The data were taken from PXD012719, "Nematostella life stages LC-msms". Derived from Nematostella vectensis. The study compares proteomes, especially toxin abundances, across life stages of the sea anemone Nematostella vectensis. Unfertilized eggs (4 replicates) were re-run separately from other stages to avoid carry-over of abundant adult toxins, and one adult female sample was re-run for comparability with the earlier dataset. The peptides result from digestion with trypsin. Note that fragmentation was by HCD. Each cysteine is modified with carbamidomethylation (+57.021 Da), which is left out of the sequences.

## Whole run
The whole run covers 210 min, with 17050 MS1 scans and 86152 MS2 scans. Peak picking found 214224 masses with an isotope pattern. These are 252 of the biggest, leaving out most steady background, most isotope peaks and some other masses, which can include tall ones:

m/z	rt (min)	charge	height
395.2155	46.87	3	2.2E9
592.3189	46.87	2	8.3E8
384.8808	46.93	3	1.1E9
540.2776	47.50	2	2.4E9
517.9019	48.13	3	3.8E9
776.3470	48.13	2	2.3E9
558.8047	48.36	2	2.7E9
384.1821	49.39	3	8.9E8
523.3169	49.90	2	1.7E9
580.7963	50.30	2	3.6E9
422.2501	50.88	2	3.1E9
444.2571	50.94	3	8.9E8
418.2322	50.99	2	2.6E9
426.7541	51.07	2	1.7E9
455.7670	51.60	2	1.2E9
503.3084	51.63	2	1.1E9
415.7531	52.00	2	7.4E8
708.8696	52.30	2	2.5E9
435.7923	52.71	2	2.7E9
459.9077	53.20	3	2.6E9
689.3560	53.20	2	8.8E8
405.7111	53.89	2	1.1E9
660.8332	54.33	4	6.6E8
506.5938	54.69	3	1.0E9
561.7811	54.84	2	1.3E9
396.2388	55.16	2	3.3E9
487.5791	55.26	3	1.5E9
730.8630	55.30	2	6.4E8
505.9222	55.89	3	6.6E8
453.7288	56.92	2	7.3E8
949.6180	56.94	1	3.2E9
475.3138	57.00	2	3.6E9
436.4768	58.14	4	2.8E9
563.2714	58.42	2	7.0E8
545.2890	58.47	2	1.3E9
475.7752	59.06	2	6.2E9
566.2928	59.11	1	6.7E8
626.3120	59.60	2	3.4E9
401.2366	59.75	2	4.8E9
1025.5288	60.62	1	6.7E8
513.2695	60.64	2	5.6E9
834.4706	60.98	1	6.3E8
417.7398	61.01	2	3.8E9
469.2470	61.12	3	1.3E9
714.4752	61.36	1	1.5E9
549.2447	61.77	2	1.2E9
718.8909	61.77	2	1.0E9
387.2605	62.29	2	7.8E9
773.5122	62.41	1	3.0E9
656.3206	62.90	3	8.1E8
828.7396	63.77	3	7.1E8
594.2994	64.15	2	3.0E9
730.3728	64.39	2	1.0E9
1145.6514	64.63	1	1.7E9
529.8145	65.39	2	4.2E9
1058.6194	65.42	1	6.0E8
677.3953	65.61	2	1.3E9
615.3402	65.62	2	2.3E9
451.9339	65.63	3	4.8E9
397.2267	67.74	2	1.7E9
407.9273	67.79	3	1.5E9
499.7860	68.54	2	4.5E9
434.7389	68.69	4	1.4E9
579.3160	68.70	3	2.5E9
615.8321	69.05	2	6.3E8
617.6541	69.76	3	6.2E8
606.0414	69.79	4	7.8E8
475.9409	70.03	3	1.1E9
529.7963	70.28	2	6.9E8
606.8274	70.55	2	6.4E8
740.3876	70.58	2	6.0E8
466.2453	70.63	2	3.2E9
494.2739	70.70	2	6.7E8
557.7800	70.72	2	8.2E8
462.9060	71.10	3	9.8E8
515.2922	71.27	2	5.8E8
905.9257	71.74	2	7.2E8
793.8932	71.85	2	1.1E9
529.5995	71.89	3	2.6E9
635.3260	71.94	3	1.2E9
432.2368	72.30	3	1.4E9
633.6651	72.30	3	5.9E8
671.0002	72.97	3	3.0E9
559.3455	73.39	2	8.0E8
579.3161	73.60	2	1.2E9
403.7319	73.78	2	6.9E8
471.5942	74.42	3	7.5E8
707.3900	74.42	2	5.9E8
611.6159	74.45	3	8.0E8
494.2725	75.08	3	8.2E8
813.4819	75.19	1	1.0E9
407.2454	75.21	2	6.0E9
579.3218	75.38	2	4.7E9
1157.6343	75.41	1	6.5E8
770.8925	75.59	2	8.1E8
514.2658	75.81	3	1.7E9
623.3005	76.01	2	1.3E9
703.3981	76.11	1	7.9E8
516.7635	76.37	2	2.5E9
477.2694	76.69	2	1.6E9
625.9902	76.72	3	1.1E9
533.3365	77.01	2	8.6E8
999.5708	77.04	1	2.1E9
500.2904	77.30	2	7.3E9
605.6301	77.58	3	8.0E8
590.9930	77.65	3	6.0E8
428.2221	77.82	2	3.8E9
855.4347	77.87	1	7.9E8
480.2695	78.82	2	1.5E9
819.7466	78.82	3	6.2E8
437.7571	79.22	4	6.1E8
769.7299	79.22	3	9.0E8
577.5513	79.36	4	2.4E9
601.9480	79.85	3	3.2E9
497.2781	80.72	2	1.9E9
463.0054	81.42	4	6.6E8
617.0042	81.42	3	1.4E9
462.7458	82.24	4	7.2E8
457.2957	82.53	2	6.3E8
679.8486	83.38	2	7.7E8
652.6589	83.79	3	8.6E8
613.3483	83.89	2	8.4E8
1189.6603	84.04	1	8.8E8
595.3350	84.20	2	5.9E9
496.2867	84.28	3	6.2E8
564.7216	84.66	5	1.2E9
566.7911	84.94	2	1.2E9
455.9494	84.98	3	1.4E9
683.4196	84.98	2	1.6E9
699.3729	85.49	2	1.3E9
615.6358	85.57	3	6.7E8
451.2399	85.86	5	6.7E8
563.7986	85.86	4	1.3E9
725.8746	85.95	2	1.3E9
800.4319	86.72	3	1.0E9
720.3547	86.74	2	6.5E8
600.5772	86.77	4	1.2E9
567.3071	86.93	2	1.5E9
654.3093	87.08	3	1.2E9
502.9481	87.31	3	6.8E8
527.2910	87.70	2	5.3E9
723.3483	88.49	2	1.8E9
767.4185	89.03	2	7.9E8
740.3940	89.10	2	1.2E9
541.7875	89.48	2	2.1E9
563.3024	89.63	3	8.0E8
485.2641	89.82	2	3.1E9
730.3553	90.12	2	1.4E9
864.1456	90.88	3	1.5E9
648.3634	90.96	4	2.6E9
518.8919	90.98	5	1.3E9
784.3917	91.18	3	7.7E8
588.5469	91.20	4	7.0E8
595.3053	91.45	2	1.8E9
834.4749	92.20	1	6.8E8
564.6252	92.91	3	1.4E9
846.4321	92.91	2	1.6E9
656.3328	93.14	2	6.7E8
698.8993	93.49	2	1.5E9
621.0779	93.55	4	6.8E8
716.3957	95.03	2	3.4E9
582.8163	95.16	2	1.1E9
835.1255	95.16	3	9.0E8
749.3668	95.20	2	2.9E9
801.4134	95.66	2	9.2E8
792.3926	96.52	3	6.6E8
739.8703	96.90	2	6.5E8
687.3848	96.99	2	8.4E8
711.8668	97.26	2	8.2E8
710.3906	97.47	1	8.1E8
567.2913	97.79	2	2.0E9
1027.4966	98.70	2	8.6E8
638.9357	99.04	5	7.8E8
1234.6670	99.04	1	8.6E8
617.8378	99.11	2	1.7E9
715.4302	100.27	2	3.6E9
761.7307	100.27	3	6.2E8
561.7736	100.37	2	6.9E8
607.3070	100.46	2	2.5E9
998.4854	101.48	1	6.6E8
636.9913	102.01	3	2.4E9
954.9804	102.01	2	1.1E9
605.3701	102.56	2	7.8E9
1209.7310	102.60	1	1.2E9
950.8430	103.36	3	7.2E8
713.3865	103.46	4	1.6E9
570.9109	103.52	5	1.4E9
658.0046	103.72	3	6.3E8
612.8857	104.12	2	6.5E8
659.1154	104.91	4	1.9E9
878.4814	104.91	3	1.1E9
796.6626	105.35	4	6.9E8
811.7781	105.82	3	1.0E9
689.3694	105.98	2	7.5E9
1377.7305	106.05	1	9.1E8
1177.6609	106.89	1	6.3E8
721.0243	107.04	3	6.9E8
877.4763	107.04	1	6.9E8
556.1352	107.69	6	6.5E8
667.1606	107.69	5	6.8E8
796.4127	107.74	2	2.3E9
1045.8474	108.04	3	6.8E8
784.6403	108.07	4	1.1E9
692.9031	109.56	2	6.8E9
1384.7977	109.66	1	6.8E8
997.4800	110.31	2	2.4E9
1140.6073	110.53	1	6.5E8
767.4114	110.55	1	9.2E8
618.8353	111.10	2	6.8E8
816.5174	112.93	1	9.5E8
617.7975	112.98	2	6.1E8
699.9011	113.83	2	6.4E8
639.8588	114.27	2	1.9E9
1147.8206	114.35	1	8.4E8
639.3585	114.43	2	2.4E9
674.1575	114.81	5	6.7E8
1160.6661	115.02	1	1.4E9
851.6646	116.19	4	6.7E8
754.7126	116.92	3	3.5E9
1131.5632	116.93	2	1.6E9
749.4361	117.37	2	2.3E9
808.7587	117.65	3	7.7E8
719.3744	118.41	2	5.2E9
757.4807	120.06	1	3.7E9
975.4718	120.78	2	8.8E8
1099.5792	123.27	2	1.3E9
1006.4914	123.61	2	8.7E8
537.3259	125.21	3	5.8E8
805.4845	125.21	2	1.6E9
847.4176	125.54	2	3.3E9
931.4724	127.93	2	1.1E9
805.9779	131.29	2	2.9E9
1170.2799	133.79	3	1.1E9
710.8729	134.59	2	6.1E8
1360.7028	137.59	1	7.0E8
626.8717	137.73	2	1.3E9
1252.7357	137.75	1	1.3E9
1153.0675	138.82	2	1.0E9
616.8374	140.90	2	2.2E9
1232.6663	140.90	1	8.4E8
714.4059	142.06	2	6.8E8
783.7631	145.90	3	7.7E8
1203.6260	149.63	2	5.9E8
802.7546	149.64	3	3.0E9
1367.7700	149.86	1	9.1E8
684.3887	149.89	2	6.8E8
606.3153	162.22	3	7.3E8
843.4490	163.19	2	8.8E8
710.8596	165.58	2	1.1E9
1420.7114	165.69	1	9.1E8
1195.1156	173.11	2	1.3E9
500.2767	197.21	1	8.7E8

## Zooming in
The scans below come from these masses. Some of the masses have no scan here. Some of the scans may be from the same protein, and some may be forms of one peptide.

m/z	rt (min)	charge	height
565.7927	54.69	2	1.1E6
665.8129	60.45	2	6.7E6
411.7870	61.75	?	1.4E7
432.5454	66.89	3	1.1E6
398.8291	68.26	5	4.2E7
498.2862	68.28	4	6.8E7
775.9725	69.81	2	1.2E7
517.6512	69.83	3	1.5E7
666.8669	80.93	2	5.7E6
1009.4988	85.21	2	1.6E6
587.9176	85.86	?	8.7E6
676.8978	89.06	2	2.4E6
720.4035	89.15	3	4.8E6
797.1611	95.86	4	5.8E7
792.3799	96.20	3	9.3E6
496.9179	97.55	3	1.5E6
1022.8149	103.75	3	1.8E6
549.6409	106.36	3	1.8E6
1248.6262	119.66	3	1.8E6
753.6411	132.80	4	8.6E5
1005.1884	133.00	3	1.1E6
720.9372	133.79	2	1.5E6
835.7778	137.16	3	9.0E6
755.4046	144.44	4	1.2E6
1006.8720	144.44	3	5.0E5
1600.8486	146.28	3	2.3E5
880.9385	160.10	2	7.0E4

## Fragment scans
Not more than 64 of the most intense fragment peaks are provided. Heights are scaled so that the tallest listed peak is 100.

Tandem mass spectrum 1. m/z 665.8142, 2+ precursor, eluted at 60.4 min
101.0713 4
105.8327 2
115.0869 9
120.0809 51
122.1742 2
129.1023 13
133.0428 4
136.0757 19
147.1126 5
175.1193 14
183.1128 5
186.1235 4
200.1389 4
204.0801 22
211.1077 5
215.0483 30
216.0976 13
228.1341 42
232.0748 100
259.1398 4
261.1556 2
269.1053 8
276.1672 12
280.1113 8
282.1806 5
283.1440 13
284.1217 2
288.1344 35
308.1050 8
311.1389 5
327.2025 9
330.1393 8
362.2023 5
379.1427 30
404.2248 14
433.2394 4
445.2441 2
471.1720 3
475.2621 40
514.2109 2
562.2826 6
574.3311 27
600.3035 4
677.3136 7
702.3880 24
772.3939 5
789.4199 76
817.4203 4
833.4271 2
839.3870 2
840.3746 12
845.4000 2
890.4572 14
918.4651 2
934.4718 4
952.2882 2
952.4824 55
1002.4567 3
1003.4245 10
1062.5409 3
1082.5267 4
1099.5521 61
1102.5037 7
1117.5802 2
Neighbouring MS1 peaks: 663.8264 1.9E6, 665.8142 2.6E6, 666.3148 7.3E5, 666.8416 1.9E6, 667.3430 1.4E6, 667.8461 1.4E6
Call: ACFYSQVAQTR
Confidence in the match: confident, 99%
Source protein: Enoyl-CoA hydratase domain-containing protein 3, mitochondrial (NEMVEDRAFT_v1g174800, A7SVJ4)
Assigned peaks:
175.1193: y1
276.1672: y2
404.2248: y3
475.2621: y4
574.3311: y5
702.3880: y6
789.4199: y7
952.4824: y8
1099.5521: y9
232.0748: b2
379.1427: b3
259.1398: y2-NH3
772.3939: y7-NH3
934.4718: y8-H2O
1082.5267: y9-NH3
204.0801: a2
200.1389: QV-CO internal
216.0976: SQ internal
228.1341: QV internal
280.1113: CF-CO internal
283.1440: FY-CO internal
308.1050: CF internal
311.1389: FY internal
471.1720: CFY internal
101.0713: immonium Q
120.0809: immonium F
133.0428: immonium C(cam)
136.0757: immonium Y

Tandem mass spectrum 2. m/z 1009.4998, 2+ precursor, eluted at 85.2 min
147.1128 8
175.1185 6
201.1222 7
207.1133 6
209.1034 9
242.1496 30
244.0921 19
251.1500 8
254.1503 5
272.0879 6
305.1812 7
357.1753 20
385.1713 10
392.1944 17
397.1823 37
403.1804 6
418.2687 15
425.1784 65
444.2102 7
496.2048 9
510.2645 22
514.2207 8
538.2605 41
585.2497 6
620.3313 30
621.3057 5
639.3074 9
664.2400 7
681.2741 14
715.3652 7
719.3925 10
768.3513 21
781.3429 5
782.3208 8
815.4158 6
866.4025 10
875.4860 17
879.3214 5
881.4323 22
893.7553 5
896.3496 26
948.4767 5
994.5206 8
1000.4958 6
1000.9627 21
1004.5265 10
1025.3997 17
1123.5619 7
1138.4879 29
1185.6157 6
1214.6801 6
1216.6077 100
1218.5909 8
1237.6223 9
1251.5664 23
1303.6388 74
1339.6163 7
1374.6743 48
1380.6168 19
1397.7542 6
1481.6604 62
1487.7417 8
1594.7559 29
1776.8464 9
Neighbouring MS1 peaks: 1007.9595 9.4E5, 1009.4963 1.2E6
Call: LQDSSLASPDEGVVSDISAK
Confidence in the match: confident, 99%
Source protein: Protein kintoun (NEMVEDRAFT_v1g211205, A7SEW3)
Assigned peaks:
147.1128: y1
305.1812: y3
418.2687: y4
620.3313: y6
719.3925: y7
875.4860: y9
1004.5265: y10
1216.6077: y12
1303.6388: y13
1374.6743: y14
1487.7417: y15
1776.8464: y18
242.1496: b2
357.1753: b3
444.2102: b4
715.3652: b7
201.1222: y2-NH3
514.2207: b5-NH3
881.4323: b9-H2O
1000.4958: precursor-H2O++
244.0921: QD internal
403.1804: DSSL internal

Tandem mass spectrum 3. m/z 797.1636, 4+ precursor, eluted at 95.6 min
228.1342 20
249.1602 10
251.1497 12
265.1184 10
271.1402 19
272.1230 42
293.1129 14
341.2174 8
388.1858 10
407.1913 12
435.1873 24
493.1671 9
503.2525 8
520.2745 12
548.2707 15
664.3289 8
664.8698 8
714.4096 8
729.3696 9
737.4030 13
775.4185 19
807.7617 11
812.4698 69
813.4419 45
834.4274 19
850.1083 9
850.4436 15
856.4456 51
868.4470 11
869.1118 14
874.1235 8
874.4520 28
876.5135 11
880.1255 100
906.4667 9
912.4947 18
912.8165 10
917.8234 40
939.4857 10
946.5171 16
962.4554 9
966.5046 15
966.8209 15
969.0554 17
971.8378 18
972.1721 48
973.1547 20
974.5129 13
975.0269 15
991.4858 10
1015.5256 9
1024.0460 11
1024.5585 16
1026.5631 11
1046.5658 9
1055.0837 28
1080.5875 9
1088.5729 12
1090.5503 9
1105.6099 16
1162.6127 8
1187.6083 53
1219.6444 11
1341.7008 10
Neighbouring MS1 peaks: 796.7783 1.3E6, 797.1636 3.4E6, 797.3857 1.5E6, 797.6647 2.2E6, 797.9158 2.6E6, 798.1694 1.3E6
Call: AAEYLAENNTGDNAKPVVSFIAGVTAPPGRR
Confidence in the match: probable, 90%
Source protein: Succinate--CoA ligase [ADP/GDP-forming] subunit alpha, mitochondrial (NEMVEDRAFT_v1g246109, A7SLY9)
Assigned peaks:
664.8698: y13++
714.4096: y14++
812.4698: y16++
876.5135: y17++
969.0554: y19++
1026.5631: y20++
1055.0837: y21++
1105.6099: y22++
737.4030: y22+++
1162.6127: y23++
775.4185: y23+++
1219.6444: y24++
813.4419: y24+++
856.4456: y25+++
880.1255: y26+++
917.8234: y27+++
972.1721: y28+++
272.1230: b3
435.1873: b4
548.2707: b5
1046.5658: y21-NH3++
407.1913: a4
520.2745: a5
228.1342: AGV internal
265.1184: EY-CO internal
293.1129: EY internal
341.2174: IAGV internal

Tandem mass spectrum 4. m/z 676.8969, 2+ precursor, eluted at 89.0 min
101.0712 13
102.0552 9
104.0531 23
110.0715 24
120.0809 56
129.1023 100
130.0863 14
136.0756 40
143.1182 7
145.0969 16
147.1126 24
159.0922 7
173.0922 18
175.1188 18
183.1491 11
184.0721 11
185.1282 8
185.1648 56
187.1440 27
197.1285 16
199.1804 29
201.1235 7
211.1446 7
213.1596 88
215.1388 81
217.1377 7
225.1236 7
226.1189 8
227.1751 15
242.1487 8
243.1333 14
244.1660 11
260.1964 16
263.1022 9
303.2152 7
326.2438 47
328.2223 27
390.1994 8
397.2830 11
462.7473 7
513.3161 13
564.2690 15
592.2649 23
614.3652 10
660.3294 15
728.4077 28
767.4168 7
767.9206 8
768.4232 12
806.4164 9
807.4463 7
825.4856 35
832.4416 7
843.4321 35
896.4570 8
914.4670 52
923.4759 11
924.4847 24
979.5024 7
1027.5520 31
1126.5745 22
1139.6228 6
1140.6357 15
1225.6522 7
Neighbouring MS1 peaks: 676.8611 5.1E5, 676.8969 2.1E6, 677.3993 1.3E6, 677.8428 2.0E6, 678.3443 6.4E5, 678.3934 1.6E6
Call: LVIIAN[+0.9840]NTPQLR
Confidence in the match: probable, 95%
Source protein: Large ribosomal subunit protein eL30 (NEMVEDRAFT_v1g180772, A7RQD8)
Assigned peaks:
175.1188: y1
513.3161: y4
614.3652: y5
728.4077: y6
843.4321: y7
914.4670: y8
1027.5520: y9
1140.6357: y10
213.1596: b2
326.2438: b3
896.4570: y8-H2O
185.1648: a2
397.2830: VIIA internal
101.0712: immonium Q

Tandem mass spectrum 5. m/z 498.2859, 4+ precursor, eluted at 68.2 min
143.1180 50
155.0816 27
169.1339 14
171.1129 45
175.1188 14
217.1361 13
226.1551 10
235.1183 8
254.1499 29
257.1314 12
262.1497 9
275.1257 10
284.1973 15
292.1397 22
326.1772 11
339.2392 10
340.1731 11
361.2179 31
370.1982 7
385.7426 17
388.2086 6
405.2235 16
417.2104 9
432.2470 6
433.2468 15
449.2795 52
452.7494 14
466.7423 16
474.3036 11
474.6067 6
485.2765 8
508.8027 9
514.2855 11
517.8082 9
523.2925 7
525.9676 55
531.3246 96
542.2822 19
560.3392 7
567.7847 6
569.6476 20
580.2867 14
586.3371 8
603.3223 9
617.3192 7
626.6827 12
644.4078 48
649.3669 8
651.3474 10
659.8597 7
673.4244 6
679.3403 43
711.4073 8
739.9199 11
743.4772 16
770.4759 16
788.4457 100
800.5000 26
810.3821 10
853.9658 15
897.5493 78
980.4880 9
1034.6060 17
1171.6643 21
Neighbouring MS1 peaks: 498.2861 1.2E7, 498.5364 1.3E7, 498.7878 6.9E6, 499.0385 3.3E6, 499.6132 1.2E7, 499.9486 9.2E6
Call: IGIMPGHIHHPGVIGIVSR
Confidence in the match: confident, 99%
Source protein: Succinate--CoA ligase [ADP/GDP-forming] subunit alpha, mitochondrial (NEMVEDRAFT_v1g246109, A7SLY9)
Assigned peaks:
175.1188: y1
262.1497: y2
361.2179: y3
474.3036: y4
531.3246: y5
644.4078: y6
743.4772: y7
800.5000: y8
897.5493: y9
449.2795: y9++
1034.6060: y10
517.8082: y10++
1171.6643: y11
586.3371: y11++
711.4073: y13++
474.6067: y13+++
739.9199: y14++
788.4457: y15++
525.9676: y15+++
853.9658: y16++
569.6476: y16+++
171.1129: b2
284.1973: b3
508.8027: y10-H2O++
143.1180: a2
155.0816: PG internal
235.1183: HP internal
254.1499: PGV internal
275.1257: HH internal
292.1397: PGH internal
388.2086: HIH internal
405.2235: PGHI internal
542.2822: PGHIH internal
679.3403: PGHIHH internal

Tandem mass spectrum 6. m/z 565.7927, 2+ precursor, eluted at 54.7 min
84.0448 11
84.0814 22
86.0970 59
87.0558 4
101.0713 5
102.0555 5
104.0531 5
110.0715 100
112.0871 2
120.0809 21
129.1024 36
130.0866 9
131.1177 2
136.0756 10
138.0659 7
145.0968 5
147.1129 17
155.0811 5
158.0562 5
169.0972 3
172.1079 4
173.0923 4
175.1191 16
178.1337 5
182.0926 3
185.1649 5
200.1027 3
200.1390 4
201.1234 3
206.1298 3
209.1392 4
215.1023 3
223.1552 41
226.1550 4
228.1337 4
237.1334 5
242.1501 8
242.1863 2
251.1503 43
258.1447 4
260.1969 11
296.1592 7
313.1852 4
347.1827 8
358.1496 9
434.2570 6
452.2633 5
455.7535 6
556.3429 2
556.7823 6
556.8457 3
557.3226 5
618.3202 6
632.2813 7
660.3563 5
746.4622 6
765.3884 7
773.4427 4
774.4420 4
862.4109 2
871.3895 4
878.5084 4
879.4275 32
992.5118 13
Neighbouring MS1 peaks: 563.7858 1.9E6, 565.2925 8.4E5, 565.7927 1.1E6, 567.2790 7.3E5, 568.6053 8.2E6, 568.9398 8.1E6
Call: HLNFSELNR at M+1
Confidence in the match: confident, 99%
Source protein: Uncharacterized protein (NEMVEDRAFT_v1g221241, A7T272)
Assigned peaks:
175.1191: y1
618.3202: y5
765.3884: y6
879.4275: y7
992.5118: y8
251.1503: b2
862.4109: y7-NH3
347.1827: b3-H2O
223.1552: a2
556.7823: precursor-NH3++
200.1390: LN-CO internal
228.1337: LN internal
84.0448: immonium E-H2O
86.0970: immonium L/I
87.0558: immonium N
102.0555: immonium E
110.0715: immonium H
112.0871: immonium R-NH3
120.0809: immonium F

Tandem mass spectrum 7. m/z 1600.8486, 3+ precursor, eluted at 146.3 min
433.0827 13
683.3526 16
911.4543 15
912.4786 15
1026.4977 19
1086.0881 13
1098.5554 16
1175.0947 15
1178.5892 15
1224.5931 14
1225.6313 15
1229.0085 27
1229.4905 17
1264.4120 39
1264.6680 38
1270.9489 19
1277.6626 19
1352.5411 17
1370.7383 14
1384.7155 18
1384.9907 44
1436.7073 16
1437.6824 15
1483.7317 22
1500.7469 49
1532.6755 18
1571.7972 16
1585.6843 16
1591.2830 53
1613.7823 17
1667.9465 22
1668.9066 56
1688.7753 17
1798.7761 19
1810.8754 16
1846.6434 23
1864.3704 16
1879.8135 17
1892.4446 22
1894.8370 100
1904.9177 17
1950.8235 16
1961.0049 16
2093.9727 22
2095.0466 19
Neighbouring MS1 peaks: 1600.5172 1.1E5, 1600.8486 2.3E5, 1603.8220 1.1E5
Call: not identified

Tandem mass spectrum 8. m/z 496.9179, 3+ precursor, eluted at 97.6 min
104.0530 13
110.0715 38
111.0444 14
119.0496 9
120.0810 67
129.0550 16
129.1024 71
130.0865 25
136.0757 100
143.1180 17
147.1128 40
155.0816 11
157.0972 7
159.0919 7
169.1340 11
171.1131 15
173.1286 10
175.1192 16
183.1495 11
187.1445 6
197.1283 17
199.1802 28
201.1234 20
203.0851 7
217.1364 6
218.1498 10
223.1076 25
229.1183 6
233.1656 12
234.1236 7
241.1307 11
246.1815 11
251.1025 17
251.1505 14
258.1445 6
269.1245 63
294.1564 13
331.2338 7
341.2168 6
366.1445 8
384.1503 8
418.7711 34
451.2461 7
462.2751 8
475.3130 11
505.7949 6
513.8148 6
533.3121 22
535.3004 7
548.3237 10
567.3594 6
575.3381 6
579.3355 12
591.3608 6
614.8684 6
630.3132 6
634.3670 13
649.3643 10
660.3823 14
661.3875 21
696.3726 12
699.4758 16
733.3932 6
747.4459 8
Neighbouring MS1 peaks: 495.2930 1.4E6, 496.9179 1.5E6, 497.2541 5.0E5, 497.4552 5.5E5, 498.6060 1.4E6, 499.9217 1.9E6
Call: [+43.0058]-KSEIEYYAMLAK
Confidence in the match: likely, 75%
Other candidates: K[+43.0058]SEIEYYAMLAK, unlikely, 10%
Source protein: Large ribosomal subunit protein eL30 (NEMVEDRAFT_v1g180772, A7RQD8)
Assigned peaks for the leading candidate:
147.1128: y1
218.1498: y2
331.2338: y3
462.2751: y4
533.3121: y5
696.3726: y6
630.3132: b5
129.1024: y1-H2O
130.0865: y1-NH3
201.1234: y2-NH3
241.1307: b2-H2O
104.0530: immonium M
136.0757: immonium Y

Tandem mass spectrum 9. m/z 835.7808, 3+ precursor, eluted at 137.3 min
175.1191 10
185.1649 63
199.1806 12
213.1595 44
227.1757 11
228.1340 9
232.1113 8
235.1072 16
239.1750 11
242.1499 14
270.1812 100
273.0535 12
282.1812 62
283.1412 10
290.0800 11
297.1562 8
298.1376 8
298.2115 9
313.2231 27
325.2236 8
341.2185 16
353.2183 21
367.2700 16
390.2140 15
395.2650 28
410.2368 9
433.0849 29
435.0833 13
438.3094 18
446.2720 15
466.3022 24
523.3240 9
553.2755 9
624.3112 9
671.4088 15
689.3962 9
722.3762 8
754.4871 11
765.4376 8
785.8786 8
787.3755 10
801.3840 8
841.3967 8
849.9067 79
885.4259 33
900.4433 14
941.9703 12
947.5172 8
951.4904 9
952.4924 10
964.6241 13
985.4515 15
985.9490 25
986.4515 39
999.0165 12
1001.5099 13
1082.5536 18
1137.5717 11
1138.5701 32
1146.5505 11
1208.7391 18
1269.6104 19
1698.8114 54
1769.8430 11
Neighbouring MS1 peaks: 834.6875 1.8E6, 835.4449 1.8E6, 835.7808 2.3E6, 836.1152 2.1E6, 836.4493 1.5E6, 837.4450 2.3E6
Call: none found

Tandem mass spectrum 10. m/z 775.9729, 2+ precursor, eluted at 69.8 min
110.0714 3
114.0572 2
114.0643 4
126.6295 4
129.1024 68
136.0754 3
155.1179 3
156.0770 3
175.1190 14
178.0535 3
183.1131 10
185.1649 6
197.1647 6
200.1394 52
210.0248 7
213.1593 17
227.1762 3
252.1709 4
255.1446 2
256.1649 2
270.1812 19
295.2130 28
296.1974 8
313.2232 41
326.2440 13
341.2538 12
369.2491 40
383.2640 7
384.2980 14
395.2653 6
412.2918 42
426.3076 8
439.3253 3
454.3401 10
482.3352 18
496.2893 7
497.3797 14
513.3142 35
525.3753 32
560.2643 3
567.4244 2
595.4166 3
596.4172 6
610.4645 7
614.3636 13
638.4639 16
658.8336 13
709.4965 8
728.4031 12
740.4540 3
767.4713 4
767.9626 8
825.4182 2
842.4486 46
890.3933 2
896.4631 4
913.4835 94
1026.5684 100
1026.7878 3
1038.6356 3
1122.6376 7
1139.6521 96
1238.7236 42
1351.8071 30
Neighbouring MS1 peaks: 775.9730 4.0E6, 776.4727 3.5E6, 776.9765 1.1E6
Compared with scan 4, this peptide measures about 198.15 Da heavier. Shared peaks include scan 4's y1, y4, y5 and y6.
Call: AKLVIIANNTPQLR
Confidence in the match: confident, 99%
Source protein: Large ribosomal subunit protein eL30 (NEMVEDRAFT_v1g180772, A7RQD8)
Assigned peaks:
175.1190: y1
513.3142: y4
614.3636: y5
728.4031: y6
842.4486: y7
913.4835: y8
1026.5684: y9
1139.6521: y10
1238.7236: y11
1351.8071: y12
740.4540: y13++
200.1394: b2
313.2232: b3
412.2918: b4
525.3753: b5
638.4639: b6
709.4965: b7
1038.6356: b10
496.2893: y4-NH3
825.4182: y7-NH3
896.4631: y8-NH3
183.1131: b2-NH3
295.2130: b3-H2O
296.1974: b3-NH3
395.2653: b4-NH3
384.2980: a4
497.3797: a5
610.4645: a6
185.1649: LV-CO internal
213.1593: LV internal
227.1762: II internal
326.2440: LVI internal
341.2538: KLV internal
439.3253: LVII internal
454.3401: KLVI internal

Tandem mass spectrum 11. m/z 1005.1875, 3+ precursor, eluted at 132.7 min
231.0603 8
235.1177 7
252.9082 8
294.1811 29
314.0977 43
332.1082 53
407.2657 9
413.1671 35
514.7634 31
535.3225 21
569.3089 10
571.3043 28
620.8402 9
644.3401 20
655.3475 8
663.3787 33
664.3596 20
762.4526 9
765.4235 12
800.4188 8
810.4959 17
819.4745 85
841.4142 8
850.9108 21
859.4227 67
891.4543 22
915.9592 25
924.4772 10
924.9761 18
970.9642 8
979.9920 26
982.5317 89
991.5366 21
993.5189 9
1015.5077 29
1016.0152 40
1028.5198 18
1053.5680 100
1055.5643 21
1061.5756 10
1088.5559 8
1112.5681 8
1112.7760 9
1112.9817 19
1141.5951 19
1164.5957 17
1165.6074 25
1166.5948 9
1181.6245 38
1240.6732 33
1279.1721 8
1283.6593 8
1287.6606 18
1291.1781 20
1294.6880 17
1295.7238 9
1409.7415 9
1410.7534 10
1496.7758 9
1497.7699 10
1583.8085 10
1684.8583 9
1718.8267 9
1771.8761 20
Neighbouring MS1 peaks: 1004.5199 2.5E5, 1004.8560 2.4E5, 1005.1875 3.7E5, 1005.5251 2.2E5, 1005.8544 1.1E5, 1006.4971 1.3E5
Call: DDTVPHLIHLVSTSSDLQAYGVQQLFK at M+2
Confidence in the match: confident, 99%
Source protein: Clathrin/coatomer adaptor adaptin-like N-terminal domain-containing protein (NEMVEDRAFT_v1g102295, A7S2T7)
Assigned peaks:
294.1811: y2
407.2657: y3
535.3225: y4
663.3787: y5
762.4526: y6
819.4745: y7
982.5317: y8
1053.5680: y9
1181.6245: y10
1409.7415: y12
1496.7758: y13
1583.8085: y14
1684.8583: y15
1771.8761: y16
1291.1781: y23++
231.0603: b2
332.1082: b3
891.4543: b8
1028.5198: b9
514.7634: b9++
1141.5951: b10
571.3043: b10++
1240.6732: b11
620.8402: b11++
664.3596: b12++
859.4227: b16++
915.9592: b17++
979.9920: b18++
1015.5077: b19++
1164.5957: y10-NH3
1165.6074: y21-NH3++
314.0977: b3-H2O
413.1671: b4-H2O
655.3475: b12-H2O++
1410.7534: b13-H2O
1497.7699: b14-H2O
1166.5948: b22-NH3++
235.1177: PH internal
1016.0152: b19++ isotope

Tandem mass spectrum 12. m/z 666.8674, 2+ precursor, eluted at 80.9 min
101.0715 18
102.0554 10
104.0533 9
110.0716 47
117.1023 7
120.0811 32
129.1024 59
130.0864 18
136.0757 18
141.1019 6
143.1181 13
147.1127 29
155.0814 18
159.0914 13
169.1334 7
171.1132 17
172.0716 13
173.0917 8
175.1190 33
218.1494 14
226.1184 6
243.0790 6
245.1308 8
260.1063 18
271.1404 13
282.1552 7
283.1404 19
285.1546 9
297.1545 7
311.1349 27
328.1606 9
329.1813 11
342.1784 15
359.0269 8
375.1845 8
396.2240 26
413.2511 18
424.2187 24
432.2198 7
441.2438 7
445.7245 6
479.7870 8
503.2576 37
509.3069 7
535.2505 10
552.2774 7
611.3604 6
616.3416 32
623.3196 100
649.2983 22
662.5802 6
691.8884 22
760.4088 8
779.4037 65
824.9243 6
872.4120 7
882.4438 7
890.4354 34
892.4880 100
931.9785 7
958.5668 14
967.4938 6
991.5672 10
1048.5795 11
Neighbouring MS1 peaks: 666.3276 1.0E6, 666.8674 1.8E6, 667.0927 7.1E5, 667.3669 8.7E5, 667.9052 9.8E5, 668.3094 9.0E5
Call: LGNGVLYIAQER
Confidence in the match: confident, 99%
Source protein: Methylosome subunit pICln (NEMVEDRAFT_v1g240068, A7RR20)
Assigned peaks:
175.1190: y1
432.2198: y3
503.2576: y4
616.3416: y5
779.4037: y6
892.4880: y7
991.5672: y8
1048.5795: y9
171.1132: b2
285.1546: b3
342.1784: b4
441.2438: b5
424.2187: b5-NH3
143.1181: a2
413.2511: a5
271.1404: NGV internal
328.1606: GNGV internal
101.0715: immonium Q
102.0554: immonium E
136.0757: immonium Y

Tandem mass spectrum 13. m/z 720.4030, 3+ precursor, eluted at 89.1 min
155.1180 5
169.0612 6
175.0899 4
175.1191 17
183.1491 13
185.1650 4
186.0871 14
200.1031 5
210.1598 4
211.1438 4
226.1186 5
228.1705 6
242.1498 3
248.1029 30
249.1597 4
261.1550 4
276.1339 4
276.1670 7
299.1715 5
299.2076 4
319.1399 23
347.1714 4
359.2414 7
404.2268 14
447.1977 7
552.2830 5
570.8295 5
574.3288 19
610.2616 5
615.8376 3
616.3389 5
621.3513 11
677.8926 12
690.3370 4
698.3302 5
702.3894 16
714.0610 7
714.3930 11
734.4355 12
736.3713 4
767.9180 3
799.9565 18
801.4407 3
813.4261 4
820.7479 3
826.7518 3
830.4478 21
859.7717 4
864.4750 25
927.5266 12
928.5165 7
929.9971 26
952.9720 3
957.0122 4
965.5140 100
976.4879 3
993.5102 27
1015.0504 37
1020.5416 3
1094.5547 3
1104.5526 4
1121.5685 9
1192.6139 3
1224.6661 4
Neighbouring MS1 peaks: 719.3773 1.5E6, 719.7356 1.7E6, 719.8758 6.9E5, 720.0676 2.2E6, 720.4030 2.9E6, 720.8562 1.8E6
Call: KVAMEMLLTGRPITAGEALR at M+2
Confidence in the match: confident, 99%
Source protein: Enoyl-CoA hydratase domain-containing protein 3, mitochondrial (NEMVEDRAFT_v1g174800, A7SVJ4)
Assigned peaks:
175.1191: y1
359.2414: y3
616.3389: y6
927.5266: y9
570.8295: y11++
621.3513: y12++
677.8926: y13++
734.4355: y14++
799.9565: y15++
864.4750: y16++
929.9971: y17++
965.5140: y18++
1015.0504: y19++
228.1705: b2
299.2076: b3
690.3370: b6
615.8376: b11++
1224.6661: y12-NH3
210.1598: b2-H2O
211.1438: b2-NH3
714.0610: precursor-NH3+++
714.3930: precursor-NH3+++ isotope

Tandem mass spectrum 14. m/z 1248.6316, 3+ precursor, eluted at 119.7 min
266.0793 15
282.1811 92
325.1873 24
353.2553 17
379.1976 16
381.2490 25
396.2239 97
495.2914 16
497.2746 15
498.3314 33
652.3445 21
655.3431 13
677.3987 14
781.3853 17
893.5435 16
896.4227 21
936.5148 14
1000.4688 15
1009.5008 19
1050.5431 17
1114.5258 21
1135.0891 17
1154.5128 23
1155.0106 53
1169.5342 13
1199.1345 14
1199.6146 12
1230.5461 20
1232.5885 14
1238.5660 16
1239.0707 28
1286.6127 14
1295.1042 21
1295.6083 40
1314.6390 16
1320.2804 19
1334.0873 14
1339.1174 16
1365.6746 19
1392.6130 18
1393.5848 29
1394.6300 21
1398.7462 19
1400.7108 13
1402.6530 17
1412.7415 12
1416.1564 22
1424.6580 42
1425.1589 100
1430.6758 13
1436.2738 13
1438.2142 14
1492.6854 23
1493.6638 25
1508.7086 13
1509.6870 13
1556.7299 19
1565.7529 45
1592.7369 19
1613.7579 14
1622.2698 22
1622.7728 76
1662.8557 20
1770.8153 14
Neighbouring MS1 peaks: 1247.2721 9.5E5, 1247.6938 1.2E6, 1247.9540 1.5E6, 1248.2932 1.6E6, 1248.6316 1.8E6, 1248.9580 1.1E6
Call: KGGFVYEDLCSGKENATSYSNPALSATPAINPLAVV at M+3
Confidence in the match: likely, 75%
Other candidates: KGGFVYEDLCSGKENATSYSN[+0.9840]PALSATPAINPLAVV at M+2, unlikely, 5%; KGGFVYEDLCSGKEN[+0.9840]ATSYSNPALSATPAINPLAVV at M+2, unlikely, 5%
Source protein: Uncharacterized protein (NEMVEDRAFT_v1g243349, A7S7A9)
Assigned peaks for the leading candidate:
498.3314: y5
893.5435: y9
652.3445: b6
781.3853: b7
896.4227: b8
1009.5008: b9
1169.5342: b10
1154.5128: b21++
1238.5660: b23++
1295.1042: b24++
1424.6580: b27++
1508.7086: b29++
1622.2698: b31++
1416.1564: b27-NH3++
1556.7299: b30-NH3++
1613.7579: b31-NH3++
282.1811: PAL internal
325.1873: INP internal
381.2490: PLAV internal
396.2239: NPAL internal
1155.0106: b21++ isotope
1239.0707: b23++ isotope
1295.6083: b24++ isotope
1425.1589: b27++ isotope
1622.7728: b31++ isotope

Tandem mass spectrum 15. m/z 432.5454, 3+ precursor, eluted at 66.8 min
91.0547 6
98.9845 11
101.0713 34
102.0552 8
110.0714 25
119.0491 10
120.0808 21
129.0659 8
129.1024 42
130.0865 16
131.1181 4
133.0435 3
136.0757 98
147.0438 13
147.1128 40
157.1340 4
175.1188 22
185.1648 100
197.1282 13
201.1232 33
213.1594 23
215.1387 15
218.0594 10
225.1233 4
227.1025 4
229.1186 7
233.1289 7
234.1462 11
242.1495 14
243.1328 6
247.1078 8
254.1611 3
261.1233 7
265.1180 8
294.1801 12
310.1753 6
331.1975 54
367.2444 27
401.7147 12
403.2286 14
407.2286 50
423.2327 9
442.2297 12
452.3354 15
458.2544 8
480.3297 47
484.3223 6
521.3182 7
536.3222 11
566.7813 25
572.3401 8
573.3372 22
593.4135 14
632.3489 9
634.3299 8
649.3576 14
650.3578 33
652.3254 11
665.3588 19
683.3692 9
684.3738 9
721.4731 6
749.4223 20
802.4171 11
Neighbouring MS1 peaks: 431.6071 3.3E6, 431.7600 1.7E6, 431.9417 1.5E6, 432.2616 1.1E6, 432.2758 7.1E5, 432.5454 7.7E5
Call: YGCLHEIFTR
Confidence in the match: confident, 99%
Source protein: Uncharacterized protein (NEMVEDRAFT_v1g221241, A7T272)
Assigned peaks:
175.1188: y1
423.2327: y3
536.3222: y4
665.3588: y5
802.4171: y6
401.7147: y6++
458.2544: y7++
566.7813: y9++
102.0552: immonium E
110.0714: immonium H
120.0808: immonium F
133.0435: immonium C(cam)
136.0757: immonium Y
Looks chimeric with: RPLILQLQPSK (3+, m/z 431.61): y1 147.1128, y2 234.1462, b2 254.1611, y3 331.1975, b3 367.2444, b4 480.3297, y5 572.3401, b5 593.4135, b6 721.4731

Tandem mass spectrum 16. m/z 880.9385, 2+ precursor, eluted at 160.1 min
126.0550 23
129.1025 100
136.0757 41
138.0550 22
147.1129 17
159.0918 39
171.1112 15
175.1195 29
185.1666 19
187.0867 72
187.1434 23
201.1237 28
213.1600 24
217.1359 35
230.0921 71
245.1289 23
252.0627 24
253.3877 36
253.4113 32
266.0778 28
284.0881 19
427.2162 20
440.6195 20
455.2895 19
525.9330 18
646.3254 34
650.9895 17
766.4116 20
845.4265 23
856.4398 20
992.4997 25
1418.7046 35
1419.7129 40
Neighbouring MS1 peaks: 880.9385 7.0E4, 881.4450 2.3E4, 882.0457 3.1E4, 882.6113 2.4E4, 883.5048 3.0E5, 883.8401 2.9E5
Call: no peptide assigned

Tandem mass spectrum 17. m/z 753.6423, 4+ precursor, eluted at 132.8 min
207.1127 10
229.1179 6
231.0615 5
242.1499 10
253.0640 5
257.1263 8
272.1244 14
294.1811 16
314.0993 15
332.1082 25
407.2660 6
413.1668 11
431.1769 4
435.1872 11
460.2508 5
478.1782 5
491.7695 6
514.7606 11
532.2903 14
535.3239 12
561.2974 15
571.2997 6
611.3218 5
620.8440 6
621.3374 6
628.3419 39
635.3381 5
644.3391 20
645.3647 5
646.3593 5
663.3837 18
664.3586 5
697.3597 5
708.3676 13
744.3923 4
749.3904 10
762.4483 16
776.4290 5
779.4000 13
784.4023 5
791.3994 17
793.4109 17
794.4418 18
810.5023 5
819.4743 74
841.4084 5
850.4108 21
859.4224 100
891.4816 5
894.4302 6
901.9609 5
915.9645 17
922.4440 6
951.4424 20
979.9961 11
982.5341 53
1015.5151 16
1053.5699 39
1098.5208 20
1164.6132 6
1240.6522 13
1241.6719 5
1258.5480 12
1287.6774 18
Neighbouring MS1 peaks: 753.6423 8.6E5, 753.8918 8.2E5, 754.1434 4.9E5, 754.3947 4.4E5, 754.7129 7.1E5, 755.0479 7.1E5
Call: DDTVPHLIHLVSTSSDLQAYGVQQLFK
Confidence in the match: confident, 99%
Source protein: Clathrin/coatomer adaptor adaptin-like N-terminal domain-containing protein (NEMVEDRAFT_v1g102295, A7S2T7)
Assigned peaks:
294.1811: y2
407.2660: y3
535.3239: y4
663.3837: y5
762.4483: y6
819.4743: y7
982.5341: y8
491.7695: y8++
1053.5699: y9
231.0615: b2
332.1082: b3
431.1769: b4
514.7606: b9++
571.2997: b10++
1240.6522: b11
620.8440: b11++
664.3586: b12++
859.4224: b16++
915.9645: b17++
979.9961: b18++
1015.5151: b19++
646.3593: y5-NH3
1164.6132: y10-NH3
314.0993: b3-H2O
413.1668: b4-H2O
850.4108: b16-H2O++
749.3904: precursor-NH3++++
229.1179: DL internal
242.1499: LQ internal
257.1263: QQ internal

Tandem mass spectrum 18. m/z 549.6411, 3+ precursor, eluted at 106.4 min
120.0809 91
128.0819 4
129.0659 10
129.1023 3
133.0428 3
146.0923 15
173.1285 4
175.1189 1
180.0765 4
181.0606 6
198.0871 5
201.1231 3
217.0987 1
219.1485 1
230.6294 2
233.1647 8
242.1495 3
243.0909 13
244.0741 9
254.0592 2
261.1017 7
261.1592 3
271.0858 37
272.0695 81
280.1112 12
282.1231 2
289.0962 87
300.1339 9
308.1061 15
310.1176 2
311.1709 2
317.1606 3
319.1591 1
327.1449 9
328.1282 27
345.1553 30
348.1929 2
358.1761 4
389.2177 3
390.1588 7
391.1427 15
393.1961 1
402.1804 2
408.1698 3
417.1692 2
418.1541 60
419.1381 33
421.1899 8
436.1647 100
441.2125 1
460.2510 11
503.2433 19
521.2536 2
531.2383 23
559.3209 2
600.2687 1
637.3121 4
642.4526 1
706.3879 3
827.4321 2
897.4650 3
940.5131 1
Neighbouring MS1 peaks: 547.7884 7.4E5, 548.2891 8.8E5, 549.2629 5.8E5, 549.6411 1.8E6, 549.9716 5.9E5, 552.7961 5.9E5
Call: KVPELMEIFVPSTR at M+1
Confidence in the match: unlikely, 25%
Source protein: Clathrin/coatomer adaptor adaptin-like N-terminal domain-containing protein (NEMVEDRAFT_v1g102295, A7S2T7), if the peptide is right
Assigned peaks:
175.1189: y1
460.2510: y4
230.6294: y4++
559.3209: y5
706.3879: y6
827.4321: b7
940.5131: b8
120.0809: immonium F

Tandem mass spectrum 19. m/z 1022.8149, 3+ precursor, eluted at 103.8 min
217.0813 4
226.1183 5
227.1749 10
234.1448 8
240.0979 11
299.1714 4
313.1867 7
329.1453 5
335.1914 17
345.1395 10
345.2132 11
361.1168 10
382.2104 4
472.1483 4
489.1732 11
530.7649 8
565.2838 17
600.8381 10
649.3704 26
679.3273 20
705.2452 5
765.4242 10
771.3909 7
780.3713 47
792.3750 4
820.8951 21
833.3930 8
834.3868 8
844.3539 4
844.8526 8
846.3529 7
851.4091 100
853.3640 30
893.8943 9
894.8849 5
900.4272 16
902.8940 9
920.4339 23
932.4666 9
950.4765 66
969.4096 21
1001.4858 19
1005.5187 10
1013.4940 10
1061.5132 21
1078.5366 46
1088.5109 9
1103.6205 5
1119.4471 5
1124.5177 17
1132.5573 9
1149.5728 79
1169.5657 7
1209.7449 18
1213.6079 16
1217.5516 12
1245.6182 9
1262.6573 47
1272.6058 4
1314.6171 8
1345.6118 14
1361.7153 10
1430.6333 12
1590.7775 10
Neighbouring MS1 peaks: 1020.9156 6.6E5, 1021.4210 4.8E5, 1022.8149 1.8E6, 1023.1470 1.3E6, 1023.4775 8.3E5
Call: ILGKDDEETSEQMNDVLAQVATNTETSK
Confidence in the match: confident, 99%
Source protein: Clathrin/coatomer adaptor adaptin-like N-terminal domain-containing protein (NEMVEDRAFT_v1g102295, A7S2T7)
Assigned peaks:
234.1448: y2
335.1914: y3
565.2838: y5
679.3273: y6
780.3713: y7
851.4091: y8
950.4765: y9
1078.5366: y10
1149.5728: y11
1262.6573: y12
1361.7153: y13
227.1749: b2
771.3909: b7
900.4272: b8
1001.4858: b9
1088.5109: b10
1217.5516: b11
1345.6118: b12
853.3640: b15++
902.8940: b16++
833.3930: y8-H2O
834.3868: y8-NH3
932.4666: y9-H2O
1061.5132: y10-NH3
530.7649: y10-H2O++
1132.5573: y11-NH3
844.3539: b15-H2O++
844.8526: b15-NH3++
893.8943: b16-H2O++
217.0813: SE internal
299.1714: AQV internal
313.1867: LAQ internal
329.1453: NDV internal
345.1395: SEQ internal
361.1168: MND internal
489.1732: QMND internal

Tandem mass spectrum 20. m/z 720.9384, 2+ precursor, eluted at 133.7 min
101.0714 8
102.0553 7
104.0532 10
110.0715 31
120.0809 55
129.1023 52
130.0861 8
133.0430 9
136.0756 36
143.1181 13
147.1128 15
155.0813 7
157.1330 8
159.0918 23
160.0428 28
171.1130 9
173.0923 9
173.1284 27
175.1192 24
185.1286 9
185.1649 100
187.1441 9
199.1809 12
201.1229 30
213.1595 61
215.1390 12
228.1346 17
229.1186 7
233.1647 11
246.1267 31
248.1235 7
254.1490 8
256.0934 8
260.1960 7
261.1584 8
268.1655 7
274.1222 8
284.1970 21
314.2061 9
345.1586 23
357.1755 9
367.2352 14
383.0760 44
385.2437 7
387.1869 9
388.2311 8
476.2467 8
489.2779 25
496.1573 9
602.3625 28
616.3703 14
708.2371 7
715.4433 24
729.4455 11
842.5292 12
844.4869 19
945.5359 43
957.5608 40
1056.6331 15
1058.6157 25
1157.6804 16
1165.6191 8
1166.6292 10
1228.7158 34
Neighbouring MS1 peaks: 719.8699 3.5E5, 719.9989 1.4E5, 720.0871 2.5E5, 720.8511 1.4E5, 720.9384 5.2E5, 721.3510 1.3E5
Call: VIATVDLINEILK
Confidence in the match: confident, 99%
Source protein: Nucleoporin NUP188 (NEMVEDRAFT_v1g242522, A7S363)
Assigned peaks:
147.1128: y1
260.1960: y2
616.3703: y5
729.4455: y6
842.5292: y7
957.5608: y8
1056.6331: y9
1157.6804: y10
1228.7158: y11
213.1595: b2
284.1970: b3
385.2437: b4
129.1023: y1-H2O
130.0861: y1-NH3
367.2352: b4-H2O
185.1649: a2
357.1755: INE internal
387.1869: ATVD internal
102.0553: immonium E

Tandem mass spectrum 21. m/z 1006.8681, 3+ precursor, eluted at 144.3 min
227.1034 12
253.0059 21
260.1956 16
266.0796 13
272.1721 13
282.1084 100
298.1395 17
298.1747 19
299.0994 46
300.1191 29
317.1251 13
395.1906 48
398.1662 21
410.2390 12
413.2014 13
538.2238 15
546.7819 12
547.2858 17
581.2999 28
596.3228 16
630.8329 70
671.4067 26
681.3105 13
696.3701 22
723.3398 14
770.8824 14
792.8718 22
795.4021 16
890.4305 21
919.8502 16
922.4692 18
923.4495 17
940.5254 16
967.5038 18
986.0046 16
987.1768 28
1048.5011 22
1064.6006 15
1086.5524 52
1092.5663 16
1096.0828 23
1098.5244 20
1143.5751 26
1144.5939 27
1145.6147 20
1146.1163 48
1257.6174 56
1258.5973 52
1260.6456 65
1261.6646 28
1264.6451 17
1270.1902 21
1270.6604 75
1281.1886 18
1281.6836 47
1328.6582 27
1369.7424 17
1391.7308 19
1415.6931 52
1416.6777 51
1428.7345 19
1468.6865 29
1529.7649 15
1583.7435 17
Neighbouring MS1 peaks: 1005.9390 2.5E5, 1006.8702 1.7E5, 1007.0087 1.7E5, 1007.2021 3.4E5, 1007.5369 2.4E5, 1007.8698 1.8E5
Call: SDLLHDLQGISVIVLSANGPVFSSGHDLK
Confidence in the match: probable, 90%
Source protein: Enoyl-CoA hydratase domain-containing protein 3, mitochondrial (NEMVEDRAFT_v1g174800, A7SVJ4)
Assigned peaks:
260.1956: y2
890.4305: y8
1086.5524: y10
1143.5751: y11
1257.6174: y12
1328.6582: y13
1415.6931: y14
681.3105: b6
922.4692: b8
1092.5663: b10
546.7819: b10++
1391.7308: b13
696.3701: b13++
298.1395: b3-H2O
581.2999: b11-H2O++
1260.6456: b12-H2O
1261.6646: b12-NH3
630.8329: b12-H2O++

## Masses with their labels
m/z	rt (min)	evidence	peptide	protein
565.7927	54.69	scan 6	HLNFSELNR at M+1	Uncharacterized protein (A7T272)
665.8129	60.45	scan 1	ACFYSQVAQTR	Enoyl-CoA hydratase domain-containing protein 3, mitochondrial (A7SVJ4)
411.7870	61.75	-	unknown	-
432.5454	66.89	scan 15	YGCLHEIFTR	Uncharacterized protein (A7T272)
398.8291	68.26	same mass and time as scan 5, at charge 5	IGIMPGHIHHPGVIGIVSR	Succinate--CoA ligase [ADP/GDP-forming] subunit alpha, mitochondrial (A7SLY9)
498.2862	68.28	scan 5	IGIMPGHIHHPGVIGIVSR	Succinate--CoA ligase [ADP/GDP-forming] subunit alpha, mitochondrial (A7SLY9)
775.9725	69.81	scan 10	AKLVIIANNTPQLR	Large ribosomal subunit protein eL30 (A7RQD8)
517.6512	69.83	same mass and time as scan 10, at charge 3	AKLVIIANNTPQLR	Large ribosomal subunit protein eL30 (A7RQD8)
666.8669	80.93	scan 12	LGNGVLYIAQER	Methylosome subunit pICln (A7RR20)
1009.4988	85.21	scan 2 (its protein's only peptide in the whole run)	LQDSSLASPDEGVVSDISAK	Protein kintoun (A7SEW3) (rests on one peptide)
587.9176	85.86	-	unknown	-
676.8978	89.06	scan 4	LVIIAN[+0.9840]NTPQLR	Large ribosomal subunit protein eL30 (A7RQD8)
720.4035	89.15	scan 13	KVAMEMLLTGRPITAGEALR at M+2	Enoyl-CoA hydratase domain-containing protein 3, mitochondrial (A7SVJ4)
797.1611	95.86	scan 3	AAEYLAENNTGDNAKPVVSFIAGVTAPPGRR	Succinate--CoA ligase [ADP/GDP-forming] subunit alpha, mitochondrial (A7SLY9)
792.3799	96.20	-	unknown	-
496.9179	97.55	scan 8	[+43.0058]-KSEIEYYAMLAK (site uncertain)	Large ribosomal subunit protein eL30 (A7RQD8)
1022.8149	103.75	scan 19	ILGKDDEETSEQMNDVLAQVATNTETSK	Clathrin/coatomer adaptor adaptin-like N-terminal domain-containing protein (A7S2T7)
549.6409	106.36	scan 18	KVPELMEIFVPSTR at M+1 (only a guess)	Clathrin/coatomer adaptor adaptin-like N-terminal domain-containing protein (A7S2T7), if the peptide is right
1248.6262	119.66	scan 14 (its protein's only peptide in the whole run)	KGGFVYEDLCSGKENATSYSNPALSATPAINPLAVV at M+3 (uncertain)	Uncharacterized protein (A7S7A9) (rests on one peptide)
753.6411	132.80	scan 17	DDTVPHLIHLVSTSSDLQAYGVQQLFK	Clathrin/coatomer adaptor adaptin-like N-terminal domain-containing protein (A7S2T7)
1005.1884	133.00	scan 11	DDTVPHLIHLVSTSSDLQAYGVQQLFK at M+2	Clathrin/coatomer adaptor adaptin-like N-terminal domain-containing protein (A7S2T7)
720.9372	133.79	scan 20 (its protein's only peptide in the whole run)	VIATVDLINEILK	Nucleoporin NUP188 (A7S363) (rests on one peptide)
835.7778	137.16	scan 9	unknown	-
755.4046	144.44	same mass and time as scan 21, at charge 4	SDLLHDLQGISVIVLSANGPVFSSGHDLK	Enoyl-CoA hydratase domain-containing protein 3, mitochondrial (A7SVJ4)
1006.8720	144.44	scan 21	SDLLHDLQGISVIVLSANGPVFSSGHDLK	Enoyl-CoA hydratase domain-containing protein 3, mitochondrial (A7SVJ4)
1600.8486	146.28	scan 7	unknown	-
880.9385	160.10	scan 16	unknown	-

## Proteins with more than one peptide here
- Scans 1, 13 and 21: 3 peptides of Enoyl-CoA hydratase domain-containing protein 3, mitochondrial (NEMVEDRAFT_v1g174800, A7SVJ4). These scans cover residues 70-98, 185-204 and 241-251 of its 293 residues.
- Scans 3 and 5: 2 peptides of Succinate--CoA ligase [ADP/GDP-forming] subunit alpha, mitochondrial (NEMVEDRAFT_v1g246109, A7SLY9). These scans cover residues 163-181 and 246-276 of its 331 residues.
- Scans 4, 8 and 10: 3 peptides of Large ribosomal subunit protein eL30 (NEMVEDRAFT_v1g180772, A7RQD8). These scans cover residues 43-68 of its 118 residues.
- Scans 6 and 15: 2 peptides of Uncharacterized protein (NEMVEDRAFT_v1g221241, A7T272). These scans cover residues 6-15 and 33-41 of its 705 residues.
- Scans 11, 17 and 19: 2 peptides of Clathrin/coatomer adaptor adaptin-like N-terminal domain-containing protein (NEMVEDRAFT_v1g102295, A7S2T7). These scans cover residues 255-282 and 435-461 of its 617 residues. Scan 18 may belong here too.